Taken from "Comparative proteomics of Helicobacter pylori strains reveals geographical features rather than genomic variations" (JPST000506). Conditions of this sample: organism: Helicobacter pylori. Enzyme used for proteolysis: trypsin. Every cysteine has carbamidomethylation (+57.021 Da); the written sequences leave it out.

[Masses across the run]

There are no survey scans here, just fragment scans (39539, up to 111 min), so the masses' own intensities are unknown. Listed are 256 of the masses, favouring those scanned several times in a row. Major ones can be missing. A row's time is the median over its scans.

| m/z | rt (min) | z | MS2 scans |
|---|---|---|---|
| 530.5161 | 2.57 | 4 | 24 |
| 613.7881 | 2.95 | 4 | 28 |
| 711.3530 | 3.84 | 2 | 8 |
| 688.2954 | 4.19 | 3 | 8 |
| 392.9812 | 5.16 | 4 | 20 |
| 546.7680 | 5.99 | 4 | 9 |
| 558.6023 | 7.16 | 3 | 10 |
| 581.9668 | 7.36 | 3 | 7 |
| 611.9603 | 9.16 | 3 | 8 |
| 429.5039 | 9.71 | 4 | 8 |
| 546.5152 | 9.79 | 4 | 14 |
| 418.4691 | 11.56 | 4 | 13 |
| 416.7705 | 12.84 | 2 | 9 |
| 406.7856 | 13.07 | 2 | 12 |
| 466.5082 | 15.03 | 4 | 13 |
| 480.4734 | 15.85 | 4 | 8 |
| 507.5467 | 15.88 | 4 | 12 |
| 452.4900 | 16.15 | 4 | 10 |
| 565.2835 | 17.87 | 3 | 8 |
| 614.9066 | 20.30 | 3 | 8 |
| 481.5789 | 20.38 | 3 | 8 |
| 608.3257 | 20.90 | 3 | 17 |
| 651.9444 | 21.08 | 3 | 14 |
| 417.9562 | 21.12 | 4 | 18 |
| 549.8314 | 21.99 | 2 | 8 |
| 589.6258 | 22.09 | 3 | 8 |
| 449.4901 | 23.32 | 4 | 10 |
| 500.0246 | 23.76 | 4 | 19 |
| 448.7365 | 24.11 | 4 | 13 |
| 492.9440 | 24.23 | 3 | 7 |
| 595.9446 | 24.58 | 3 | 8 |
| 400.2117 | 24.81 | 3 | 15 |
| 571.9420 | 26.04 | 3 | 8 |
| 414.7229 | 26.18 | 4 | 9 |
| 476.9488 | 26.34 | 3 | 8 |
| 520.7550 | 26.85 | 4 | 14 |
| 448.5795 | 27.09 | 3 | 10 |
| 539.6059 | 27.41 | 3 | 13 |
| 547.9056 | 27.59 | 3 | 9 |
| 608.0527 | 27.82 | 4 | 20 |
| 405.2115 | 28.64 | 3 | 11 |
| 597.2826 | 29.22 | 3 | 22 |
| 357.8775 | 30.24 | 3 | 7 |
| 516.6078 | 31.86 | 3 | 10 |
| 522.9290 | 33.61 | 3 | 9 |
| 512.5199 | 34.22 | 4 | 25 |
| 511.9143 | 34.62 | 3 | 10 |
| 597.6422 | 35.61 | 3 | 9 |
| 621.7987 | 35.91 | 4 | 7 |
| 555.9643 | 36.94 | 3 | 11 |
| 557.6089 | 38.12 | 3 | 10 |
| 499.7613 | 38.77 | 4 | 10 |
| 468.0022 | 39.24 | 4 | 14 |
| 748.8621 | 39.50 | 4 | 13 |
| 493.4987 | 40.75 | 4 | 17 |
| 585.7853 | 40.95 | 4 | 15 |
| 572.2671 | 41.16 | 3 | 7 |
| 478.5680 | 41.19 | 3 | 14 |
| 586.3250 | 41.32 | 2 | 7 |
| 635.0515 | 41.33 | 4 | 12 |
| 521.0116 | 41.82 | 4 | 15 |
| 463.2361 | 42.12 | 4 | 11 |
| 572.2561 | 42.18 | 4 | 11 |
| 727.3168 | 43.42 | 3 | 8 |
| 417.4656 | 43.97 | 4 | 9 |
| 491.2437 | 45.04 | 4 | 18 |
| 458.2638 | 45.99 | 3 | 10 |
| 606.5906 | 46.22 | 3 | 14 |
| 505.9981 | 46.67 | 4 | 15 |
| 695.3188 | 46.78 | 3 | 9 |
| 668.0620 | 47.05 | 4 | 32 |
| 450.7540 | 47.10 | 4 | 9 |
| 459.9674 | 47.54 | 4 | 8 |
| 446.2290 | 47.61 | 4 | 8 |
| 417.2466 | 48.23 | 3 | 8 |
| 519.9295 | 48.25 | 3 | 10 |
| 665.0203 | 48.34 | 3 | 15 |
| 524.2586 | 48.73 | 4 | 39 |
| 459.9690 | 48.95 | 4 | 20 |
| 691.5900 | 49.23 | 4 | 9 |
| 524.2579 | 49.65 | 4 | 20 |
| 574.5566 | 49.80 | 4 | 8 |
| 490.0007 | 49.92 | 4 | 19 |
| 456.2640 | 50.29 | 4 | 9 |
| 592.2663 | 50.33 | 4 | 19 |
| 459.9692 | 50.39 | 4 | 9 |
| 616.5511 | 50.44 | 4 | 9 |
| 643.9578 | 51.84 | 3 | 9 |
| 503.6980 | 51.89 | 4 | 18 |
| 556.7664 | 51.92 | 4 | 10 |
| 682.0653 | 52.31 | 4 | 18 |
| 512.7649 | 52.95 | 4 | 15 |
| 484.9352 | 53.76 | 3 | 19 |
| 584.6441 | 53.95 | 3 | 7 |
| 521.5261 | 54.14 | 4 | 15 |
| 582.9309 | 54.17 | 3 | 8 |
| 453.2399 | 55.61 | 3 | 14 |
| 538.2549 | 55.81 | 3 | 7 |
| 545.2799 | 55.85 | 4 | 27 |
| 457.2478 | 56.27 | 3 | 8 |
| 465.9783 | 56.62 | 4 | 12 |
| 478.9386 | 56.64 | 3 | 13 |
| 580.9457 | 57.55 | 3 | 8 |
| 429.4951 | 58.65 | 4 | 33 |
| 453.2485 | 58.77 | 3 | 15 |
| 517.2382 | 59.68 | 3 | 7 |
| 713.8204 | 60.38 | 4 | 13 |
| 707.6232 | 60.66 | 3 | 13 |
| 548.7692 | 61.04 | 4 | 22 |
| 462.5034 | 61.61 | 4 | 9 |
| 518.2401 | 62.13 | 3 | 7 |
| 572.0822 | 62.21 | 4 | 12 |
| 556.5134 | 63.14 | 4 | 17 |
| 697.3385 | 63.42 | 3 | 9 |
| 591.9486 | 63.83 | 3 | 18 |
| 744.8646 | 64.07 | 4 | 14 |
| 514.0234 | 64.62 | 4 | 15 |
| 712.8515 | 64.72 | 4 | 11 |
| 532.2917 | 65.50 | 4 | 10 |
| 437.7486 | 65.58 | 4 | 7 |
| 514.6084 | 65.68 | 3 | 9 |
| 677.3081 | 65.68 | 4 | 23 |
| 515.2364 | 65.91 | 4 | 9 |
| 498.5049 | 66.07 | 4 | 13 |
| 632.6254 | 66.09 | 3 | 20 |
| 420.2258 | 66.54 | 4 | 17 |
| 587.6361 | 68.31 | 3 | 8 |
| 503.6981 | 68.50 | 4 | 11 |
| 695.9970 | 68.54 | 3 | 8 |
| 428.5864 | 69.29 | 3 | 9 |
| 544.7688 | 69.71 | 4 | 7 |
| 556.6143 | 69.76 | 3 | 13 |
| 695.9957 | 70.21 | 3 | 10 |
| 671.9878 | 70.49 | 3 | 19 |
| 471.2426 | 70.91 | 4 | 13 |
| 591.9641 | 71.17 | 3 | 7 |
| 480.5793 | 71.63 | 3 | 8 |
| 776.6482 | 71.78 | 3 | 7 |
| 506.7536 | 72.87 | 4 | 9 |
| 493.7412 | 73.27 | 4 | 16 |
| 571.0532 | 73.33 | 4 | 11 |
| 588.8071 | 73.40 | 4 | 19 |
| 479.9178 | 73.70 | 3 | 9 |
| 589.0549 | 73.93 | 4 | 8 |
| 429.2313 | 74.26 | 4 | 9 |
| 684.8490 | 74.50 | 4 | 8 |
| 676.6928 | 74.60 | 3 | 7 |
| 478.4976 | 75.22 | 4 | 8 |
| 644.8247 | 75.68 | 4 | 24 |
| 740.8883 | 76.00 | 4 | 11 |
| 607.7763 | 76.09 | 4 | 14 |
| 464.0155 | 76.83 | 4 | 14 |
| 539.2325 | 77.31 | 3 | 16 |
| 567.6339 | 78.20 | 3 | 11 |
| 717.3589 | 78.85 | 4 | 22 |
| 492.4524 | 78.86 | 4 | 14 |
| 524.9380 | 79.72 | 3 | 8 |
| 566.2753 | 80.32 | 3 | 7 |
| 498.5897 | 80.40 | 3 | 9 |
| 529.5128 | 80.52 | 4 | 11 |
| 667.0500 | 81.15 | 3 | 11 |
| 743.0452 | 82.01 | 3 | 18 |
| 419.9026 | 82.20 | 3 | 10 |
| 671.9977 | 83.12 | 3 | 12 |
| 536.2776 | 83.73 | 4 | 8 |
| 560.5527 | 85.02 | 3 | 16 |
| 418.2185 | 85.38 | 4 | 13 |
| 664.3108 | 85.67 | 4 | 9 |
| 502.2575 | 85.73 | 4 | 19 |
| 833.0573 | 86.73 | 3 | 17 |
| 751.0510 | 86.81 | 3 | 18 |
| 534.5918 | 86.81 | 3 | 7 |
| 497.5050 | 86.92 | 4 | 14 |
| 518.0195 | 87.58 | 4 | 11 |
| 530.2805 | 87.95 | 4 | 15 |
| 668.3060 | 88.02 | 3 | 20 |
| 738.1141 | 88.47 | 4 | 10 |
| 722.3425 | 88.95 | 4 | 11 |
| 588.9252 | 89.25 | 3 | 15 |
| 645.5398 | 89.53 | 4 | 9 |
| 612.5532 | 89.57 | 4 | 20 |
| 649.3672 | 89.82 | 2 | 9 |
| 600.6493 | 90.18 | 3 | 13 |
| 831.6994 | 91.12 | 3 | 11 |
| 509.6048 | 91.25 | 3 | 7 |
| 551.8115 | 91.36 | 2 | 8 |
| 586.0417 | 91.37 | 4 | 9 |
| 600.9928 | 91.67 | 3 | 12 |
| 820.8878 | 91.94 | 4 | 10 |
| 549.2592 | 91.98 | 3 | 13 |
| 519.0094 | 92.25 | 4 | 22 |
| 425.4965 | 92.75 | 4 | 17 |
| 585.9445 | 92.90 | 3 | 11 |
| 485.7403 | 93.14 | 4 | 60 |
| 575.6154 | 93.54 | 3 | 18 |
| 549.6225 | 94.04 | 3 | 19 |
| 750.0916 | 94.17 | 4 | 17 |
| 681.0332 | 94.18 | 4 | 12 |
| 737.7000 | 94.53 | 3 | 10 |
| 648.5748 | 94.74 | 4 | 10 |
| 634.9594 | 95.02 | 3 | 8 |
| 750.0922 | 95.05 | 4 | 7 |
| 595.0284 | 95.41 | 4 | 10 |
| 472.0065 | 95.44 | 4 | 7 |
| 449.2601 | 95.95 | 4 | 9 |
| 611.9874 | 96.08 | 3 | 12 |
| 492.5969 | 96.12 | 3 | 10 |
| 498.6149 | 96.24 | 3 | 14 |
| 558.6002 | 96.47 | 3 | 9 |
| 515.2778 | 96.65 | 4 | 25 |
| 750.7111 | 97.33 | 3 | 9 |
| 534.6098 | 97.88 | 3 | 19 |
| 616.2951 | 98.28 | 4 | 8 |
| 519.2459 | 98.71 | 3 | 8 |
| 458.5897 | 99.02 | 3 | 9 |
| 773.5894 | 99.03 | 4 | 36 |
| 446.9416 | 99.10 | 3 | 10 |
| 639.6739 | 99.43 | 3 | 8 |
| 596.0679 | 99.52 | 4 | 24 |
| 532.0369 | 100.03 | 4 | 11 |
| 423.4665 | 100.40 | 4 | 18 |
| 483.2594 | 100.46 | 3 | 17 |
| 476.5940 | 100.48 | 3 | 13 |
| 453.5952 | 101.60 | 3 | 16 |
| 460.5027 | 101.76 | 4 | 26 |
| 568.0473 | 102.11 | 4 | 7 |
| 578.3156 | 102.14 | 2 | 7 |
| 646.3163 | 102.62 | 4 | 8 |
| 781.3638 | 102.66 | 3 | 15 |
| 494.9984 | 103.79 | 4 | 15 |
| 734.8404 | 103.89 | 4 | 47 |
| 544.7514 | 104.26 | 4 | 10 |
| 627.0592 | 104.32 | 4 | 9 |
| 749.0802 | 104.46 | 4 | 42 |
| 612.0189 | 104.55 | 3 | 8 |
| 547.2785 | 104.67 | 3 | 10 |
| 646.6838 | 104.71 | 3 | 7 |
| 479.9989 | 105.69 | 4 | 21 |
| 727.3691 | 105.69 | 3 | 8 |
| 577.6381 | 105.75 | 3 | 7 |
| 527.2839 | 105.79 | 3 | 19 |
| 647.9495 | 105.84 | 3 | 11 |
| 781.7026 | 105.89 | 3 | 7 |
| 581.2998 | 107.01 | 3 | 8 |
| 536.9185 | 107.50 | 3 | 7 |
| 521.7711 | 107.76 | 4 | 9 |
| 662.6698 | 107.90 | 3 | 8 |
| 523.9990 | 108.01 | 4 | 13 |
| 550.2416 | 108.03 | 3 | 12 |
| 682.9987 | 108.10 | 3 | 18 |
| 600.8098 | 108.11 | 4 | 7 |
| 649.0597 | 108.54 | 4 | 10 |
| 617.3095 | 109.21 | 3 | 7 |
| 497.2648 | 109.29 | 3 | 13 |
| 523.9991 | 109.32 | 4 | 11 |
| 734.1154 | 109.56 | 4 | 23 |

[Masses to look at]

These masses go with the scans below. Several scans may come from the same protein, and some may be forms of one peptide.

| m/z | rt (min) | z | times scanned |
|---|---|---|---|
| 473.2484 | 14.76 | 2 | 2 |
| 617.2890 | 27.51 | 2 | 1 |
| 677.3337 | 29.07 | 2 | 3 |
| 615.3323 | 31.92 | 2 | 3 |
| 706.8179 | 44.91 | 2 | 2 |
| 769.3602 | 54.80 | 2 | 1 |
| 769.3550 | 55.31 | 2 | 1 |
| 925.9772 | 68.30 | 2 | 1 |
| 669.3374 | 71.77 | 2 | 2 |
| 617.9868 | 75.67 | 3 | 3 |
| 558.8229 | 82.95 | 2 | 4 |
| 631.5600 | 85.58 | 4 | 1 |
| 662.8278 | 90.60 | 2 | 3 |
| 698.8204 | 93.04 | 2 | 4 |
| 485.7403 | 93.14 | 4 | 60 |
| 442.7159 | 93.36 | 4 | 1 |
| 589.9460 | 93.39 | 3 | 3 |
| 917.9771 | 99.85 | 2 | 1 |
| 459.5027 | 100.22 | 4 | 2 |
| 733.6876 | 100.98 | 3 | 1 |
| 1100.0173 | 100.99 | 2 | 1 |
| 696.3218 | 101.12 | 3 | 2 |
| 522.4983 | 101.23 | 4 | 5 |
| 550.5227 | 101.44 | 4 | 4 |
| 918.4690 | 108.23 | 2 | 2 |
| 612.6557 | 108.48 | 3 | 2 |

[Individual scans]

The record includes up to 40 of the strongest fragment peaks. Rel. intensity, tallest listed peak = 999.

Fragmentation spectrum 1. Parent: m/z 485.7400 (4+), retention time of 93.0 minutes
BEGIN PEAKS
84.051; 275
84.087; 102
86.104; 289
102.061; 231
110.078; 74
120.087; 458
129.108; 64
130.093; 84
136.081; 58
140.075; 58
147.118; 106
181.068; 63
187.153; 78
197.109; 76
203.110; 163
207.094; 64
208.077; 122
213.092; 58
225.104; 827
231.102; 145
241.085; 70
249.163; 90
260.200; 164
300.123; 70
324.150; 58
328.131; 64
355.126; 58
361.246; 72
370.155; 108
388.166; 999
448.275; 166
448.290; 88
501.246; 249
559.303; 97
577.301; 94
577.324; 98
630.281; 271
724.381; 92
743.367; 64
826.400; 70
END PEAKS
Likeliest peptide: SHYIELTEENFESTIK (99%)
Fragment matches: 388.166 [b3] | 225.104 [b2] | 630.281 [b5] | 501.246 [b4] | 448.275 [y4] | 260.200 [y2] | 231.102 [internal TE] | 370.155 [b3-H2O] | 147.118 [y1] | 577.324 [y5] | 559.303 [y5-H2O] | 724.381 [y6] | 197.109 [a2] | 361.246 [y3] | 826.400 [b7-H2O] | 207.094 [b2-H2O] | 743.367 [b6] | 213.092 [internal TE-H2O]

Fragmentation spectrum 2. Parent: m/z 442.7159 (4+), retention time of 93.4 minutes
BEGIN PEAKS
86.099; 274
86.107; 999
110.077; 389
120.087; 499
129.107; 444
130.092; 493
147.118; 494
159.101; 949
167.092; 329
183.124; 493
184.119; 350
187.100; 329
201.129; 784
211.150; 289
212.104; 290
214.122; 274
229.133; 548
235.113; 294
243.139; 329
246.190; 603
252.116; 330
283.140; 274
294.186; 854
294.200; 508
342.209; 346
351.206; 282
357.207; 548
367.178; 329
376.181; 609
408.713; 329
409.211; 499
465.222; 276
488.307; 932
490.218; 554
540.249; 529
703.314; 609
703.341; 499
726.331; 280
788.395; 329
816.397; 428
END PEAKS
Likeliest peptide: THHNVGGLPEWMDFK (99%)
Fragment matches: 294.186 [y2] | 376.181 [b3] | 703.314 [b7] | 490.218 [b4] | 540.249 [y4] | 409.211 [y3] | 147.118 [y1] | 130.092 [y1-NH3] | 816.397 [b8] | 408.713 [b8 2+] | 235.113 [b7 3+] | 726.331 [y5] | 86.099 [L/I immonium] | 214.122 [internal VGG]

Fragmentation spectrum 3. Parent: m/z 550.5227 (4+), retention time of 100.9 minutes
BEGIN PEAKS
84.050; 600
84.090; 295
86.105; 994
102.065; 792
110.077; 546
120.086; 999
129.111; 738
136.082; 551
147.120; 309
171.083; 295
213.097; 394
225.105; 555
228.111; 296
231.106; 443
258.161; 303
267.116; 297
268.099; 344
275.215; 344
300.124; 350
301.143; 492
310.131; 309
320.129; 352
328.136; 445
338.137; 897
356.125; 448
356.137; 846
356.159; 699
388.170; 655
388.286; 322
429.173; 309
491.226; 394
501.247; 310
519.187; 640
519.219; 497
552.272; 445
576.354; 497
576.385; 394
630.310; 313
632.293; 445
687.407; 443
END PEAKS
Likeliest peptide: MSHYIELTEENFESTIKK (90%)
Fragment matches: 338.137 [b3-H2O] | 356.137 [b3] | 519.187 [b4] | 328.136 [a3] | 632.293 [b5] | 687.407 [y6-H2O] | 576.385 [y5] | 275.215 [y2] | 388.286 [y3] | 501.247 [internal SHYI]

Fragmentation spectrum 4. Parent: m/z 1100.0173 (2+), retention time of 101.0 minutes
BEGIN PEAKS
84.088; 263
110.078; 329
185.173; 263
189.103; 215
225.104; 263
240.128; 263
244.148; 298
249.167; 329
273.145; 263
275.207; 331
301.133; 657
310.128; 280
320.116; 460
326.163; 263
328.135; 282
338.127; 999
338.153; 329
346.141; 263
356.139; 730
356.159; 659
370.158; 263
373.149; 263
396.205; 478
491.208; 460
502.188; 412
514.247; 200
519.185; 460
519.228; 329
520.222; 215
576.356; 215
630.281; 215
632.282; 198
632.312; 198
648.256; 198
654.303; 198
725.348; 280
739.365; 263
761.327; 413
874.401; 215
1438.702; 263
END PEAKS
Same neutral mass as scan 3, in a different charge state and at about the same time. The peaks in common include that scan's b3, b4, b5 and y2.
Likeliest peptide: MSHYIELTEENFESTIKK (90%)
Fragment matches: 338.127 [b3-H2O] | 356.139 [b3] | 491.208 [a4] | 519.185 [b4] | 761.327 [b6] | 275.207 [y2] | 328.135 [a3] | 1438.702 [y12] | 576.356 [y5] | 874.401 [b7] | 632.282 [b5] | 654.303 [y11-H2O 2+]

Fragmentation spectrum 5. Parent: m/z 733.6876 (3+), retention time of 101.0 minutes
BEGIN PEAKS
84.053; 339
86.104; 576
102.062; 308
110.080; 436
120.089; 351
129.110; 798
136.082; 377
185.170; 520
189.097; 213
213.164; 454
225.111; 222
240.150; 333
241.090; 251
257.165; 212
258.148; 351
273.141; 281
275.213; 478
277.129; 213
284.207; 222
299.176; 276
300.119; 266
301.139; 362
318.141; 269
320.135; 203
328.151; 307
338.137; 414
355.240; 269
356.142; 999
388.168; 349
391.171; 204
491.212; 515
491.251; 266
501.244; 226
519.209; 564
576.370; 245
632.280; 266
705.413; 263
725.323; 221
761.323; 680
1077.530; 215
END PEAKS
The same neutral mass as scan 3, at another charge and at about the same time. Recurring here: scan 3's b3, b5 and y2.
Likeliest peptide: MSHYIELTEENFESTIKK (90%)
Fragment matches: 356.142 [b3] | 761.323 [b6] | 519.209 [b4] | 491.212 [a4] | 275.213 [y2] | 338.137 [b3-H2O] | 328.151 [a3] | 632.280 [b5] | 705.413 [y6] | 576.370 [y5] | 501.244 [internal SHYI] | 1077.530 [y9-H2O]

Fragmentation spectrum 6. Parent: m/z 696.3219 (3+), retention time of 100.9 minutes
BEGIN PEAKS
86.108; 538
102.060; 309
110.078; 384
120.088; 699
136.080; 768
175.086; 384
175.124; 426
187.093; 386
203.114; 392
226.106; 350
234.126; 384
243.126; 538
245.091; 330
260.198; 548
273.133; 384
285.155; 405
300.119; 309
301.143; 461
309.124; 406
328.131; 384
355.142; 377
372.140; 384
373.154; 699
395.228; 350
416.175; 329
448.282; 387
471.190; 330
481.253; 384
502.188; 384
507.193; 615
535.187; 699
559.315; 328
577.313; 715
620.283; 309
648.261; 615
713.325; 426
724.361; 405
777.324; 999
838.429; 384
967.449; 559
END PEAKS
Compared with scan 1, this peptide measures about 147.01 Da heavier. Shared peaks include scan 1's y2, y4 and y5. Shifted by that mass: that scan's b3 to 535.187 (b4 here), b4 to 648.261 (b5 here).
Likeliest peptide: M[Oxidation]SHYIELTEENFESTIK (99%)
Fragment matches: 777.324 [b6] | 577.313 [y5] | 535.187 [b4] | 507.193 [a4] | 648.261 [b5] | 967.449 [y8] | 260.198 [y2] | 713.325 [b6-CH4SO] | 724.361 [y6] | 448.282 [y4] | 372.140 [b3] | 838.429 [y7] | 471.190 [b4-CH4SO] | 559.315 [y5-H2O] | 620.283 [a5]

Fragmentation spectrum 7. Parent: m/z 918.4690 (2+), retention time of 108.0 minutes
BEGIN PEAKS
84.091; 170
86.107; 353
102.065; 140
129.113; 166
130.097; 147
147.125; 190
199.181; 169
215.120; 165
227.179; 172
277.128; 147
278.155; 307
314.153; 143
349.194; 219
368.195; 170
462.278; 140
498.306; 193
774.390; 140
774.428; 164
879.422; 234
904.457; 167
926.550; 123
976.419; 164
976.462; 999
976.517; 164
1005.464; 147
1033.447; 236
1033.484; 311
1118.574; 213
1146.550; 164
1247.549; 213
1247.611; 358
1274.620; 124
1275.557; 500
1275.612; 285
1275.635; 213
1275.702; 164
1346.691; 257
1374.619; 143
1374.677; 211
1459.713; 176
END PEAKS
Likeliest peptide: IIDRFESN[Deamidated]GLEVIAMK (98%)
Fragment matches: 976.462 [b8] | 1033.484 [b9] | 278.155 [y2] | 1275.612 [b11] | 1346.691 [a12] | 349.194 [y3] | 1374.677 [b12] | 498.306 [b4] | 227.179 [b2] | 199.181 [a2] | 129.113 [R immonium] | 774.428 [b6] | 1146.550 [b10] | 462.278 [y4]

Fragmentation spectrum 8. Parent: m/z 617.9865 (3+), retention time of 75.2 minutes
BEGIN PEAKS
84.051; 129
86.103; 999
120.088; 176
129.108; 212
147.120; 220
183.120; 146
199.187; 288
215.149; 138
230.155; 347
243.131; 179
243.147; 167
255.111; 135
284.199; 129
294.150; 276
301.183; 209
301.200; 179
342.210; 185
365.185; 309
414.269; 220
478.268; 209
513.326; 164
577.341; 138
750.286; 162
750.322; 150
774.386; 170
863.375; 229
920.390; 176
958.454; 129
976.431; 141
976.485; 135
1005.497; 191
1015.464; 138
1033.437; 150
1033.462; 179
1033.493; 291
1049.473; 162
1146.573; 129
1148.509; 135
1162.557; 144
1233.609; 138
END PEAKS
Likeliest peptide: IIDRFESN[Deamidated]GLEVIAM[Oxidation]K (95%)
Fragment matches: 365.185 [y3] | 1033.493 [b9] | 199.187 [a2] | 294.150 [y2] | 414.269 [y4-CH4SO] | 301.183 [y3-CH4SO] | 478.268 [y4] | 1005.497 [a9] | 342.210 [b3] | 774.386 [b6] | 1015.464 [b9-H2O] | 577.341 [y5] | 976.485 [b8] | 284.199 [internal VIA] | 958.454 [b8-H2O] | 1146.573 [b10]

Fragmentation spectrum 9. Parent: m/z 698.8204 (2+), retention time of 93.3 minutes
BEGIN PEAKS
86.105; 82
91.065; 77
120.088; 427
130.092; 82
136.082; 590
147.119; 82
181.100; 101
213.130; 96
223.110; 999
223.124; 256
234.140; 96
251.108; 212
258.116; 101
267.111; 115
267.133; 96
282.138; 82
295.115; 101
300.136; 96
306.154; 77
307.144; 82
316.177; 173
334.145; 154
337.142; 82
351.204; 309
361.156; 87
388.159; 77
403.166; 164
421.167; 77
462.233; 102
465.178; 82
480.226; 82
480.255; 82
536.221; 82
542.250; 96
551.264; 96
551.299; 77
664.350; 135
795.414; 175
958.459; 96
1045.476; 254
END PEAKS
Likeliest peptide: SYTSYMLAEGFK (99%)
Fragment matches: 223.110 [a2] | 351.204 [y3] | 1045.476 [y9] | 251.108 [b2] | 795.414 [y7] | 316.177 [internal MLA] | 334.145 [b3-H2O] | 664.350 [y6] | 462.233 [y4-H2O] | 295.115 [internal YM] | 958.459 [y8] | 147.119 [y1] | 130.092 [y1-NH3] | 480.255 [y4] | 551.299 [y5] | 421.167 [b4-H2O]

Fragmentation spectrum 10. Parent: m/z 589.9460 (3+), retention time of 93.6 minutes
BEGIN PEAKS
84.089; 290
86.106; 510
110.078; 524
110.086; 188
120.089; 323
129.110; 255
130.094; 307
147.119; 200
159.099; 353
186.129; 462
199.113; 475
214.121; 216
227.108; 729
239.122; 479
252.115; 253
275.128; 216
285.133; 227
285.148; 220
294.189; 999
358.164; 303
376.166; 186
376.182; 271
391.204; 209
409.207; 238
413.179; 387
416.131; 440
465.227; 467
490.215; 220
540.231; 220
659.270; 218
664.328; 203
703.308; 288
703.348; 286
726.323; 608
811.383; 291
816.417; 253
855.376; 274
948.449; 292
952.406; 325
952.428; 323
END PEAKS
Same neutral mass as scan 2, at another charge and at about the same time. Recurring here: that scan's b4, b7, y2, y3 and y5.
Likeliest peptide: THHNVGGLPEWMDFK (99%)
Fragment matches: 294.189 [y2] | 726.323 [y5] | 239.122 [b2] | 413.179 [internal PEW] | 952.428 [y7] | 358.164 [b3-H2O] | 811.383 [b14 2+] | 703.308 [b7] | 855.376 [y6] | 816.417 [b8] | 409.207 [y3] | 490.215 [b4] | 540.231 [y4] | 214.121 [internal VGG] | 391.204 [y3-H2O] | 376.166 [b3]

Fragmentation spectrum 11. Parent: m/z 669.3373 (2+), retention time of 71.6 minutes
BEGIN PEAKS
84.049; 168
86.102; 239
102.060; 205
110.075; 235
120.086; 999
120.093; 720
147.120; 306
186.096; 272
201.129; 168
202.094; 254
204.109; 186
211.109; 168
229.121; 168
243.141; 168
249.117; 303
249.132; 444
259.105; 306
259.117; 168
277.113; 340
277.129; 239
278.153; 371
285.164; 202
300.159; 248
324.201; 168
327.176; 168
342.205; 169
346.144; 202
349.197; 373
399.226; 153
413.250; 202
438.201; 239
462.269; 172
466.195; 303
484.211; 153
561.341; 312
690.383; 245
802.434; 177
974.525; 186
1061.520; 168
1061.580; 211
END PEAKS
Against scan 7, this peptide measures about 498.26 Da lighter. Recurring here: scan 7's y2, y3 and y4.
Likeliest peptide: FESNGLEVIAMK (99%)
Fragment matches: 349.197 [y3] | 278.153 [y2] | 277.113 [b2] | 561.341 [y5] | 259.105 [b2-H2O] | 249.117 [a2] | 300.159 [internal GLE] | 690.383 [y6] | 1061.580 [y10] | 346.144 [b3-H2O] | 974.525 [y9] | 462.269 [y4] | 342.205 [internal LEV] | 399.226 [internal GLEV]

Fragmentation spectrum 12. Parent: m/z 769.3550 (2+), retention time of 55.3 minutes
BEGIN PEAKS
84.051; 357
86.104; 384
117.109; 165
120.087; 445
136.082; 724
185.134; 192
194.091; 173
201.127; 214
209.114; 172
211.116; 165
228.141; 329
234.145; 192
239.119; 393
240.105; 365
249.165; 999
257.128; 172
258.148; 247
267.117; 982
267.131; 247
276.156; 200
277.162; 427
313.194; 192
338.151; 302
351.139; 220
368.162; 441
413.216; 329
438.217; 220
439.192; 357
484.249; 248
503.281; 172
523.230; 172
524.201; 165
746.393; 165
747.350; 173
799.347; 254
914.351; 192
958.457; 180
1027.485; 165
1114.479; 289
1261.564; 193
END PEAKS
Likeliest peptide: YLFSLDAEDAHEK (50%) or YLFSIDAEDAHEK (50%)
The sequence fits with Ile and with Leu.
Fragment matches (first sequence): 249.165 [a2] | 277.162 [b2] | 413.216 [y3] | 1114.479 [y10] | 799.347 [y7] | 484.249 [y4] | 258.148 [y2-H2O] | 276.156 [y2] | 1261.564 [y11] | 914.351 [y8] | 1027.485 [y9]

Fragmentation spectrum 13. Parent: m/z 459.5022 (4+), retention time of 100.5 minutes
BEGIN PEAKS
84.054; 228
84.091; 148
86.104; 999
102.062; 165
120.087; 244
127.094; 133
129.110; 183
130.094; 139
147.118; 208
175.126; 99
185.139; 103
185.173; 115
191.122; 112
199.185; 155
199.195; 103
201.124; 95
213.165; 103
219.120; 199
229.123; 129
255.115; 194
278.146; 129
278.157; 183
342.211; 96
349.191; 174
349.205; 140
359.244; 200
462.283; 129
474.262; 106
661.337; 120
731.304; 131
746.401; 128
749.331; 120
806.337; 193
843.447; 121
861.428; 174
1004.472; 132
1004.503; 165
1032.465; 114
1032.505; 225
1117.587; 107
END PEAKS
Relative to scan 7, this peptide measures about 0.94 Da lighter. Recurring here: that scan's y2, y3 and y4.
Likeliest peptide: IIDRFESNGLEVIAMK (90%)
Fragment matches: 1032.505 [b9] | 147.118 [y1] | 278.157 [y2] | 349.191 [y3] | 861.428 [b7] | 199.185 [a2] | 462.283 [y4] | 843.447 [b7-H2O] | 342.211 [b3]

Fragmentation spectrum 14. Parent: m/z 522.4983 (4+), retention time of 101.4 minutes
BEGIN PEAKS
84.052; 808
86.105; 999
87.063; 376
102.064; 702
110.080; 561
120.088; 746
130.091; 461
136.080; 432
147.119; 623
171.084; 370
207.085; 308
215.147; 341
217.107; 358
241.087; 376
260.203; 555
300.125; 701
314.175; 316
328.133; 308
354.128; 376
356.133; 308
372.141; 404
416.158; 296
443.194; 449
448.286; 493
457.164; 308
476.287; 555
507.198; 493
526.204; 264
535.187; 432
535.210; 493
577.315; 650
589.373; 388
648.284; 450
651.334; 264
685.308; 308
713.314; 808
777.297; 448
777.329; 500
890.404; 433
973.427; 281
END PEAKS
The same neutral mass as scan 6, at another charge and at about the same time. Recurring here: scan 6's b3, b4, b6, y2, y4 and y5.
Likeliest peptide: M[Oxidation]SHYIELTEENFESTIK (99%)
Fragment matches: 577.315 [y5] | 147.119 [y1] | 260.203 [y2] | 777.329 [b6] | 448.286 [y4] | 507.198 [a4] | 130.091 [y1-NH3] | 648.284 [b5] | 890.404 [b7] | 535.187 [b4] | 372.141 [b3] | 354.128 [b3-H2O] | 207.085 [a2] | 973.427 [b8-H2O]

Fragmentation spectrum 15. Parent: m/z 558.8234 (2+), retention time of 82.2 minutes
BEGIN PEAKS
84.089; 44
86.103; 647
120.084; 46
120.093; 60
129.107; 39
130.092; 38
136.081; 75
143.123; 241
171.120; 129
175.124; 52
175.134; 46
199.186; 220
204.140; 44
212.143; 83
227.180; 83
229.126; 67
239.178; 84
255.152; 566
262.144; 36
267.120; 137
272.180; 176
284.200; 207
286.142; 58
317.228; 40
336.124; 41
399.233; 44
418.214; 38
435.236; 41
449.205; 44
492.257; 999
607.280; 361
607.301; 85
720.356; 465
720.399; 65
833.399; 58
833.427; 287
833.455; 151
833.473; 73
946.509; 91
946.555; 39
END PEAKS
Likeliest peptide: GIILIDGYPR (99%)
Fragment matches: 492.257 [y4] | 255.152 [y2-NH3] | 720.356 [y6] | 607.280 [y5] | 143.123 [a2] | 199.186 [internal II-CO] | 284.200 [b3] | 272.180 [y2] | 833.455 [y7] | 227.180 [internal II] | 286.142 [internal IDG] | 175.124 [y1] | 449.205 [internal IDGY] | 336.124 [internal DGY] | 435.236 [y3] | 946.555 [y8] | 418.214 [y3-NH3]

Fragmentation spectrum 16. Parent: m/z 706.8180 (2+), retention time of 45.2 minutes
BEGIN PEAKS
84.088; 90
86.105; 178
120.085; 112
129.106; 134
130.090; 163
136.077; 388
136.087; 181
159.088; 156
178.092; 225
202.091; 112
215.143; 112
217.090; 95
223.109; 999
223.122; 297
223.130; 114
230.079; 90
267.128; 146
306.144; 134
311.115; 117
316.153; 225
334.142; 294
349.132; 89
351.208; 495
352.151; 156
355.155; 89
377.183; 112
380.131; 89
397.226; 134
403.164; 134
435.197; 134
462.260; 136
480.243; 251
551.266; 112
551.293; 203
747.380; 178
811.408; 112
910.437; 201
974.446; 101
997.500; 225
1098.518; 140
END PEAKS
Relative to scan 9, the neutral mass is about 16.00 Da heavier. Recurring here: that scan's y3, y4 and y5. Shifted by that mass: scan 9's y7 to 811.408, y8 to 974.446.
Likeliest peptide: SYTSYM[Oxidation]LAEGFK (99%)
Fragment matches: 223.109 [a2] | 351.208 [y3] | 136.077 [Y immonium] | 334.142 [b3-H2O] | 480.243 [y4] | 997.500 [y9-CH4SO] | 551.293 [y5] | 130.090 [y1-NH3] | 352.151 [b3] | 129.106 [y1-H2O] | 811.408 [y7] | 974.446 [y8]

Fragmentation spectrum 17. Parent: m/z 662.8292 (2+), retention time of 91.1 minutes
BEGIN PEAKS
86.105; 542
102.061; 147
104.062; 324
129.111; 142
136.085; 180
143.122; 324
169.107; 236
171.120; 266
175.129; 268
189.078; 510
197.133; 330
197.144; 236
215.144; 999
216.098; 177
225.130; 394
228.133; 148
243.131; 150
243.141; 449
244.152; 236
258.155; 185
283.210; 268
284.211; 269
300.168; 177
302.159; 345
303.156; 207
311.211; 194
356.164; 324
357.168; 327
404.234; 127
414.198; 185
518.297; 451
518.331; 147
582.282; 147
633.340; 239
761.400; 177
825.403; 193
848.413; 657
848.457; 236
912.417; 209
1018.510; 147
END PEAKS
Likeliest peptide: ELGISQDFLM[Oxidation]R (90%)
Fragment matches: 215.144 [a2] | 225.130 [b2-H2O] | 633.340 [y5-CH4SO] | 912.417 [y7] | 825.403 [y6] | 258.155 [y2-CH4SO] | 761.400 [y6-CH4SO] | 243.131 [b2] | 129.111 [R immonium]

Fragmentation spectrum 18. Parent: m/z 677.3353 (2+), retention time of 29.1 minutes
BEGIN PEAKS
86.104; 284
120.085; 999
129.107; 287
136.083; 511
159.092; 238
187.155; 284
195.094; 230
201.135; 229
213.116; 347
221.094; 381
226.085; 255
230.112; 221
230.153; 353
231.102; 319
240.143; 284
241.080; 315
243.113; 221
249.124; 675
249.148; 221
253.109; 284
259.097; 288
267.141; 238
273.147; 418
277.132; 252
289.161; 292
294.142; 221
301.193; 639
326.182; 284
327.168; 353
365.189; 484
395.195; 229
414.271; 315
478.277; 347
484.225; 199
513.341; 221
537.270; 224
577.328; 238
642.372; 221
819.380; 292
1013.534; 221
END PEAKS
Against scan 11, the neutral mass is about 16.00 Da heavier. Moved by the same mass: that scan's y2 to 294.142, y3 to 365.189, y4 to 478.277, y5 to 577.328.
Likeliest peptide: FESNGLEVIAM[Oxidation]K (90%)
Fragment matches: 120.085 [a1] | 249.124 [a2] | 301.193 [y3-CH4SO] | 365.189 [y3] | 230.153 [y2-CH4SO] | 478.277 [y4] | 414.271 [y4-CH4SO] | 259.097 [b2-H2O] | 277.132 [y2-NH3] | 577.328 [y5] | 294.142 [y2] | 513.341 [y5-CH4SO]

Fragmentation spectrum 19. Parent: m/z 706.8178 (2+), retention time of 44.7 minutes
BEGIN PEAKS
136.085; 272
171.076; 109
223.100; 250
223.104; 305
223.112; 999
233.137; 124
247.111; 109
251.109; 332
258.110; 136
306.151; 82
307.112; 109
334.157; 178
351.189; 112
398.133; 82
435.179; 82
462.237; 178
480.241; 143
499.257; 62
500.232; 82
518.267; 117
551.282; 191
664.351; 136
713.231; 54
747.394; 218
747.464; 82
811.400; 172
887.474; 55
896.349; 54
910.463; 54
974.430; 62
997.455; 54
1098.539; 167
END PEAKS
Same precursor as scan 16. Shared peaks include scan 16's y4, y5, y7 and y8.
Likeliest peptide: SYTSYM[Oxidation]LAEGFK (99%)
Fragment matches: 251.109 [b2] | 223.104 [a2] | 747.394 [y7-CH4SO] | 551.282 [y5] | 462.237 [y4-H2O] | 811.400 [y7] | 1098.539 [y10-CH4SO] | 480.241 [y4] | 258.110 [internal AEG] | 664.351 [y6] | 351.189 [y3] | 398.133 [internal SYM[Oxidation]] | 974.430 [y8] | 910.463 [y8-CH4SO]

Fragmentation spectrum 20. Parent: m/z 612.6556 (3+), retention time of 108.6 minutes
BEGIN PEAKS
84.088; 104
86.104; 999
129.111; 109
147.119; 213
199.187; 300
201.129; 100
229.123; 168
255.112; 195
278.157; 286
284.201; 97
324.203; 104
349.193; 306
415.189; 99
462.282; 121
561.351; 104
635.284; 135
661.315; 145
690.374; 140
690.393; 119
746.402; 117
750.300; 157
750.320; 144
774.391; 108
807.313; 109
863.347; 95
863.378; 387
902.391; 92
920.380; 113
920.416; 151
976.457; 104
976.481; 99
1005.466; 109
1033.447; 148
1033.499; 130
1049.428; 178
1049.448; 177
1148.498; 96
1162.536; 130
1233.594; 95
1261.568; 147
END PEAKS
Same neutral mass as scan 7, at another charge. The peaks in common include scan 7's b8, b9, y2, y3 and y4.
Likeliest peptide: IIDRFESN[Deamidated]GLEVIAMK (95%)
Fragment matches: 349.193 [y3] | 199.187 [a2] | 278.157 [y2] | 147.119 [y1] | 661.315 [y12-NH3 2+] | 1033.499 [b9] | 462.282 [y4] | 690.393 [y6] | 129.111 [R immonium] | 324.203 [b3-H2O] | 561.351 [y5] | 976.481 [b8] | 415.189 [internal N[Deamidated]GLE] | 284.201 [internal VIA]

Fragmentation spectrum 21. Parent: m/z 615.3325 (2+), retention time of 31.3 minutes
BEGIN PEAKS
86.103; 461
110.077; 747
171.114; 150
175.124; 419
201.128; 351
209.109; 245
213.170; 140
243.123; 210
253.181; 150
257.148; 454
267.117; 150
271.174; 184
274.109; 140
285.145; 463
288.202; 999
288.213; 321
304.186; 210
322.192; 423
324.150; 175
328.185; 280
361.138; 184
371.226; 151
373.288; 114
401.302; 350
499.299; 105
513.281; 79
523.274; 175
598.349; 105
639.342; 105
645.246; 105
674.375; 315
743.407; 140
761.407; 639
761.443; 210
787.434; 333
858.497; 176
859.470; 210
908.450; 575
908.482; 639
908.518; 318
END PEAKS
Likeliest peptide: IAHFSTGDLLR (99%)
Fragment matches: 288.202 [y2] | 761.407 [y7] | 908.482 [y8] | 322.192 [b3] | 175.124 [y1] | 401.302 [y3] | 674.375 [y6] | 304.186 [b3-H2O] | 361.138 [internal STGD] | 271.174 [y2-NH3] | 523.274 [y9 2+] | 743.407 [y7-H2O] | 499.299 [y4-NH3] | 639.342 [b6-H2O]

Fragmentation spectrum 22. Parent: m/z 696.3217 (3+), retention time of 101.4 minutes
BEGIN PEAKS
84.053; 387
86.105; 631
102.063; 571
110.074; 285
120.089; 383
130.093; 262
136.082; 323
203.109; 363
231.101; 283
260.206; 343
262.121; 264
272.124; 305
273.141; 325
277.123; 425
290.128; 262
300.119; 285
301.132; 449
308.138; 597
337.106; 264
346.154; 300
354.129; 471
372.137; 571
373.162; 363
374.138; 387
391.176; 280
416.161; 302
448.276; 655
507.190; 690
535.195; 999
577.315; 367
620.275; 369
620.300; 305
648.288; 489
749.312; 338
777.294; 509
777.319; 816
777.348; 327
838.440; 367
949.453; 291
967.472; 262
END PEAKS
Same precursor as scan 6. The peaks in common include scan 6's b3, b4, b6, y2, y4, y5 and y7.
Likeliest peptide: M[Oxidation]SHYIELTEENFESTIK (99%)
Fragment matches: 535.195 [b4] | 777.319 [b6] | 448.276 [y4] | 308.138 [b3-CH4SO] | 372.137 [b3] | 648.288 [b5] | 354.129 [b3-H2O] | 577.315 [y5] | 838.440 [y7] | 260.206 [y2] | 949.453 [y8-H2O] | 110.074 [H immonium] | 967.472 [y8]

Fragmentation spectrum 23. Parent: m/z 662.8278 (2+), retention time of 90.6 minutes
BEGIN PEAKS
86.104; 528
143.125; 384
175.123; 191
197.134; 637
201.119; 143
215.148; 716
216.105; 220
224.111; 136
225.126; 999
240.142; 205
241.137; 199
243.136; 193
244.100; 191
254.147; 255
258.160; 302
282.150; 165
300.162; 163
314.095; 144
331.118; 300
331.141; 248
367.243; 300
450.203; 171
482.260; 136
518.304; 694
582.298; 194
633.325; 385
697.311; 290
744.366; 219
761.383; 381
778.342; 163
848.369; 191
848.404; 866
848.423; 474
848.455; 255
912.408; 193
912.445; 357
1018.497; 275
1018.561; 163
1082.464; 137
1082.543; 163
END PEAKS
Likeliest peptide: ELGISQDFLM[Oxidation]R (99%)
Fragment matches: 225.126 [b2-H2O] | 215.148 [a2] | 848.423 [y7-CH4SO] | 258.160 [y2-CH4SO] | 697.311 [y5] | 582.298 [y4] | 243.136 [b2] | 912.408 [y7] | 175.123 [y1] | 282.150 [b3-H2O] | 300.162 [b3] | 1082.543 [y9] | 482.260 [b5-H2O]

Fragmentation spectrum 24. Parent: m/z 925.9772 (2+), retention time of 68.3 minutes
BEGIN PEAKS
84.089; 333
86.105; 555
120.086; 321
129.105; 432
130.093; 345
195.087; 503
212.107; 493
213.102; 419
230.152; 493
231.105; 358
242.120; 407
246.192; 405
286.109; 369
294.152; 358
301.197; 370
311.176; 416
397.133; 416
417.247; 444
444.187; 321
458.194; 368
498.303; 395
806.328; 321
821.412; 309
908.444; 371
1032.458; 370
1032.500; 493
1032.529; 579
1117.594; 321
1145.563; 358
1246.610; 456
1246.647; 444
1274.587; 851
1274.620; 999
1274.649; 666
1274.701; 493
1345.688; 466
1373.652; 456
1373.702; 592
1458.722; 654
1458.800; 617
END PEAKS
Compared with scan 8, the neutral mass is about 1.00 Da lighter. Recurring here: scan 8's y2. Shifted by that mass: scan 8's b9 to 1032.500, b10 to 1145.563.
Likeliest peptide: IIDRFESNGLEVIAM[Oxidation]K (90%)
Fragment matches: 1274.649 [b11] | 1373.702 [b12] | 230.152 [y2-CH4SO] | 1032.500 [b9] | 1246.647 [a11] | 129.105 [y1-H2O] | 498.303 [b4] | 294.152 [y2] | 1145.563 [b10] | 1117.594 [a10]

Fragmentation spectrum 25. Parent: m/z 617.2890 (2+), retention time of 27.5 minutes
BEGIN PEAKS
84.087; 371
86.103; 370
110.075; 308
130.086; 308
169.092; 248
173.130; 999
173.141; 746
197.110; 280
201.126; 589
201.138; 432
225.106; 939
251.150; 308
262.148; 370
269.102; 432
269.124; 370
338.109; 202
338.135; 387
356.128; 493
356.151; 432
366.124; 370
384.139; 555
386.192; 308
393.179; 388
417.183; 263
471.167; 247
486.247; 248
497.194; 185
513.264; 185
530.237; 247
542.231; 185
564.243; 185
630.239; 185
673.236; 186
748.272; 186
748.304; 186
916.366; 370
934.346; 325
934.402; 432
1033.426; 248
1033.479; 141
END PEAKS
Likeliest peptide: SLVWMSHMDK (99%)
Fragment matches: 173.130 [a2] | 201.126 [b2] | 384.139 [internal HMD] | 934.402 [y7] | 393.179 [y3] | 262.148 [y2] | 916.366 [y7-H2O] | 110.075 [H immonium] | 130.086 [y1-NH3] | 471.167 [internal SHMD] | 530.237 [y4] | 748.304 [y6] | 542.231 [internal WMSH] | 1033.479 [y8]

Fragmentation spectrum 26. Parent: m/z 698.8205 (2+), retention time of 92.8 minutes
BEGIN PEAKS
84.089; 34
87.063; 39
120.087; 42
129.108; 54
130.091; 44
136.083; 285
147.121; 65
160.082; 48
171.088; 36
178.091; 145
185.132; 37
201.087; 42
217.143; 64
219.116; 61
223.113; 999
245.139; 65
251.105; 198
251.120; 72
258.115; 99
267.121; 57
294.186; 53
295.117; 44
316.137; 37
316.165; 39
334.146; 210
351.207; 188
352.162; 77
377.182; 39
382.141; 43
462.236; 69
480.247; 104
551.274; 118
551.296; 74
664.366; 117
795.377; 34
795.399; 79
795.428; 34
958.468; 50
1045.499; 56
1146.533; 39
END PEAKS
Same precursor as scan 9. Shared peaks include scan 9's b2, y3, y4, y6, y7, y8 and y9.
Likeliest peptide: SYTSYMLAEGFK (99%)
Fragment matches: 223.113 [a2] | 334.146 [b3-H2O] | 251.105 [b2] | 351.207 [y3] | 551.274 [y5] | 664.366 [y6] | 480.247 [y4] | 795.399 [y7] | 352.162 [b3] | 462.236 [y4-H2O] | 1045.499 [y9] | 294.186 [y2] | 958.468 [y8] | 130.091 [y1-NH3] | 382.141 [internal SYM] | 201.087 [internal AE] | 316.165 [internal MLA] | 1146.533 [y10] | 185.132 [internal LA]

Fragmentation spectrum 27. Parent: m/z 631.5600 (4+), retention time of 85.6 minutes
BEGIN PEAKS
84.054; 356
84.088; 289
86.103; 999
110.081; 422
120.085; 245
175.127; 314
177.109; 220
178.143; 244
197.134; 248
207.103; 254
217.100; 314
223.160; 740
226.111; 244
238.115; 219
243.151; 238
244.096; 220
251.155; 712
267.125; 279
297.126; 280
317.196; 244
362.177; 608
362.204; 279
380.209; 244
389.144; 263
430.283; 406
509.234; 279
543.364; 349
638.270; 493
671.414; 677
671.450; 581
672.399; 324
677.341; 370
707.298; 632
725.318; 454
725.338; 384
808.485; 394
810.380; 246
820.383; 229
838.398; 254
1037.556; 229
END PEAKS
Likeliest peptide: HIEEESLQNAMGFNN[Deamidated]HGAILAAR (30%) or HIEEESLQNAMGFNNHGAILAAR isolated at M+1 (30%) or HIEEESLQNAMGFN[Deamidated]NHGAILAAR (25%) or other (15%)
Deamidation and a 13C precursor both add about 1 Da.
Fragment matches (first sequence): 223.160 [a2] | 251.155 [b2] | 671.414 [y7] | 707.298 [b6-H2O] | 362.177 [b3-H2O] | 638.270 [b5] | 725.318 [b6] | 430.283 [y4] | 808.485 [y8] | 543.364 [y5] | 509.234 [b4] | 838.398 [b7] | 120.085 [F immonium] | 317.196 [y3] | 820.383 [b7-H2O] | 1037.556 [y10]

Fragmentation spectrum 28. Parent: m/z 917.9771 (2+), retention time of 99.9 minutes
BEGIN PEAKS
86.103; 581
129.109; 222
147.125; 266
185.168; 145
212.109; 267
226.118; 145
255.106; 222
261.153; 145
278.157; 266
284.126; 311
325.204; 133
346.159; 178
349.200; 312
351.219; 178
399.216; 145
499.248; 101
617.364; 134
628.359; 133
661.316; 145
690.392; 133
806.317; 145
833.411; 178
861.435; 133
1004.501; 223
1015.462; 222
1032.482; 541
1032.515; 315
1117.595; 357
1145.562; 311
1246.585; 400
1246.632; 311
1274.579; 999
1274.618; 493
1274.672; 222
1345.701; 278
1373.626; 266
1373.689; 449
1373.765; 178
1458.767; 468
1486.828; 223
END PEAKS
Same neutral mass as scan 13, in a different charge state. Shared peaks include that scan's b7, b9, y2 and y3.
Likeliest peptide: IIDRFESNGLEVIAMK (90%)
Fragment matches: 1274.618 [b11] | 1373.689 [b12] | 1117.595 [a10] | 1032.515 [b9] | 349.200 [y3] | 1145.562 [b10] | 1246.632 [a11] | 1345.701 [a12] | 278.157 [y2] | 1486.828 [b13] | 1015.462 [b9-NH3] | 628.359 [b5-NH3] | 690.392 [y6] | 861.435 [b7]

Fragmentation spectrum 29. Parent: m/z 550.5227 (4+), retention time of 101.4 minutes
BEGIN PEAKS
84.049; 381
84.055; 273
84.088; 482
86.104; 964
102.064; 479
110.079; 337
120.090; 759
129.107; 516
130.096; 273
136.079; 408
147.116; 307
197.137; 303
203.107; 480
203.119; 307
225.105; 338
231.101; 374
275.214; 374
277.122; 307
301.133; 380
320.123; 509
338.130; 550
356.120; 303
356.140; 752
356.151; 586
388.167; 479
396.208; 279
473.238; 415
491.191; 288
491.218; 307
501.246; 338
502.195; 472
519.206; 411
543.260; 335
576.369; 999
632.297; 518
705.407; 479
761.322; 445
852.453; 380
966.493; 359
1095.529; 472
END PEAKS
The same precursor as scan 3. Recurring here: scan 3's b3, b5 and y2.
Likeliest peptide: MSHYIELTEENFESTIKK (99%)
Fragment matches: 576.369 [y5] | 356.140 [b3] | 338.130 [b3-H2O] | 632.297 [b5] | 705.407 [y6] | 1095.529 [y9] | 761.322 [b6] | 519.206 [b4] | 852.453 [y7] | 275.214 [y2] | 966.493 [y8] | 501.246 [internal SHYI] | 543.260 [internal HYIE] | 147.116 [y1]

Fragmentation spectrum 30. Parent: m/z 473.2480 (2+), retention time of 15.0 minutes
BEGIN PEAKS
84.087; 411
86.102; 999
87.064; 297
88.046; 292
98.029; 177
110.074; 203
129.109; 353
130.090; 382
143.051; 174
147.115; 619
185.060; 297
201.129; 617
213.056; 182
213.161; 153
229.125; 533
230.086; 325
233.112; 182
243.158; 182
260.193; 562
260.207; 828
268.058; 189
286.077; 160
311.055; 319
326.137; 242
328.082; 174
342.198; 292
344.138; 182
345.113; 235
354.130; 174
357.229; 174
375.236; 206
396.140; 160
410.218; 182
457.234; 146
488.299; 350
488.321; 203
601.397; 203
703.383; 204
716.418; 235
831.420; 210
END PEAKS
Likeliest peptide: NDDILDIK (99%)
Fragment matches: 147.115 [y1] | 260.193 [y2] | 130.090 [y1-NH3] | 488.299 [y4] | 230.086 [b2] | 345.113 [b3] | 716.418 [y6] | 831.420 [y7] | 375.236 [y3] | 601.397 [y5] | 213.056 [b2-NH3] | 328.082 [b3-NH3] | 357.229 [y3-H2O] | 457.234 [internal DDIL]

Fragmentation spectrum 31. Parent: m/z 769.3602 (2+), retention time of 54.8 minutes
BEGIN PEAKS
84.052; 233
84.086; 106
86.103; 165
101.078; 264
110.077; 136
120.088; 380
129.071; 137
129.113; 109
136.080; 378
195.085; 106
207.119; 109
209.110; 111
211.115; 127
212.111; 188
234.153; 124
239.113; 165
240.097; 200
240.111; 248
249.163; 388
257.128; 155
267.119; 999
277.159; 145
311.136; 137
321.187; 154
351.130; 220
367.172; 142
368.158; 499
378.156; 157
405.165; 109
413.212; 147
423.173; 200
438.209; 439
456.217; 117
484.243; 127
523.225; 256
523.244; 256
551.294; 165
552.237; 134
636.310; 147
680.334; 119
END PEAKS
Likeliest peptide: YLFSLDAEDAHEK (45%) or YLFSIDAEDAHEK (45%)
The sequence fits with Ile and with Leu.
Fragment matches (first sequence): 249.163 [a2] | 136.080 [a1] | 413.212 [y3] | 277.159 [b2] | 484.243 [y4]

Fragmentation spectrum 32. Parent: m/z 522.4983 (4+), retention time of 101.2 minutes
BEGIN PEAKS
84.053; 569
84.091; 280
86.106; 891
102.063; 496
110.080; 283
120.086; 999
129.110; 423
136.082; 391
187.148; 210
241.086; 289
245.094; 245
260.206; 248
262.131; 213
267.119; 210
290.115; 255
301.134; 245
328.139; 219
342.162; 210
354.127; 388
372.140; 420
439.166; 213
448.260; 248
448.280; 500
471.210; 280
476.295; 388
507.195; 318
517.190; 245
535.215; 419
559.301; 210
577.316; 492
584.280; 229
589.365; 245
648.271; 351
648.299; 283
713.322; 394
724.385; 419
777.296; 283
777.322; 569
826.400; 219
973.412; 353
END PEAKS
Same precursor as scan 14 and at about the same time. Shared peaks include that scan's b3, b5, b6, y2, y4 and y5.
Likeliest peptide: M[Oxidation]SHYIELTEENFESTIK (99%)
Fragment matches: 777.322 [b6] | 448.280 [y4] | 577.316 [y5] | 372.140 [b3] | 535.215 [b4] | 724.385 [y6] | 713.322 [b6-CH4SO] | 354.127 [b3-H2O] | 973.412 [b8-H2O] | 648.271 [b5] | 260.206 [y2] | 517.190 [b4-H2O] | 584.280 [b5-CH4SO] | 559.301 [y5-H2O]

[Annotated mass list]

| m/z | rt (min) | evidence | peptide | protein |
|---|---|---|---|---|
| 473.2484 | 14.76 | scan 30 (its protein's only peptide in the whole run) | NDDILDIK | minC (rests on one peptide) |
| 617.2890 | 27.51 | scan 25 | SLVWMSHMDK | guaA |
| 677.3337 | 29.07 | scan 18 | FESNGLEVIAM[Oxidation]K | a variant or close relative of ndk |
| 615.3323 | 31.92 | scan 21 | IAHFSTGDLLR | adk |
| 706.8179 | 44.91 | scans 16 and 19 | SYTSYM[Oxidation]LAEGFK | Thiaminase II (A0AB36KBK7) |
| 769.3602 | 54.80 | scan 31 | YLFSLDAEDAHEK (I or L uncertain) | pyrD |
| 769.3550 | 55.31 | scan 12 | YLFSLDAEDAHEK (I or L uncertain) | pyrD |
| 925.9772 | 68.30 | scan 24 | IIDRFESNGLEVIAM[Oxidation]K | a variant or close relative of ndk |
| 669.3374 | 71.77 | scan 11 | FESNGLEVIAMK | a variant or close relative of ndk |
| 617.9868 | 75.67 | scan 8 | IIDRFESN[Deamidated]GLEVIAM[Oxidation]K | a variant or close relative of ndk |
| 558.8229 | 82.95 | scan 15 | GIILIDGYPR | adk |
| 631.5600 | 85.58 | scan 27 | HIEEESLQNAMGFNN[Deamidated]HGAILAAR (uncertain) | pyrD |
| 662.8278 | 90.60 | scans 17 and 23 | ELGISQDFLM[Oxidation]R | guaA |
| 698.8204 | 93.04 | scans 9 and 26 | SYTSYMLAEGFK | Thiaminase II (A0AB36KBK7) |
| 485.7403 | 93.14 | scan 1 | SHYIELTEENFESTIK | trxA |
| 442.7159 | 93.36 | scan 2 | THHNVGGLPEWMDFK | guaA |
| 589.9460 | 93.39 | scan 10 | THHNVGGLPEWMDFK | guaA |
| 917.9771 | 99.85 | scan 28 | IIDRFESNGLEVIAMK | a variant or close relative of ndk |
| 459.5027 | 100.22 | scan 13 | IIDRFESNGLEVIAMK | a variant or close relative of ndk |
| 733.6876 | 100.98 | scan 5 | MSHYIELTEENFESTIKK | trxA |
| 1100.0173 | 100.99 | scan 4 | MSHYIELTEENFESTIKK | trxA |
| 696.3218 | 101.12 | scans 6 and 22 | M[Oxidation]SHYIELTEENFESTIK | trxA |
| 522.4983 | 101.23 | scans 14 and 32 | M[Oxidation]SHYIELTEENFESTIK | trxA |
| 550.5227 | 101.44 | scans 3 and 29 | MSHYIELTEENFESTIKK | trxA |
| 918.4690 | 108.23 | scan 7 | IIDRFESN[Deamidated]GLEVIAMK | a variant or close relative of ndk |
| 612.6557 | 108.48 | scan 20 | IIDRFESN[Deamidated]GLEVIAMK | a variant or close relative of ndk |

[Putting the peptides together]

- Scans 1, 3, 4, 5, 6, 14, 22, 29 and 32: 3 peptides of Thioredoxin (trxA, P66928). These scans cover residues 1-18 of its 106 residues.
- Scans 2, 10, 17, 23 and 25: 3 peptides of GMP synthase [glutamine-hydrolyzing] (guaA, A0ABD7CDR7). These scans cover residues 121-130, 340-354 and 373-383 of its 508 residues.
- Scans 7, 8, 11, 13, 18, 20, 24 and 28: 2 peptides of Nucleoside diphosphate kinase (ndk, P56075) or of its close relatives.
- Scans 12, 27 and 31: 2 peptides of Dihydroorotate dehydrogenase (quinone) (pyrD, A0AAE7ASY8). These scans cover residues 9-21 and 108-130 of its 351 residues.
- Scans 15 and 21: 2 peptides of Adenylate kinase (adk, A0A7K1P0V2). These scans cover residues 30-40 and 82-91 of its 191 residues.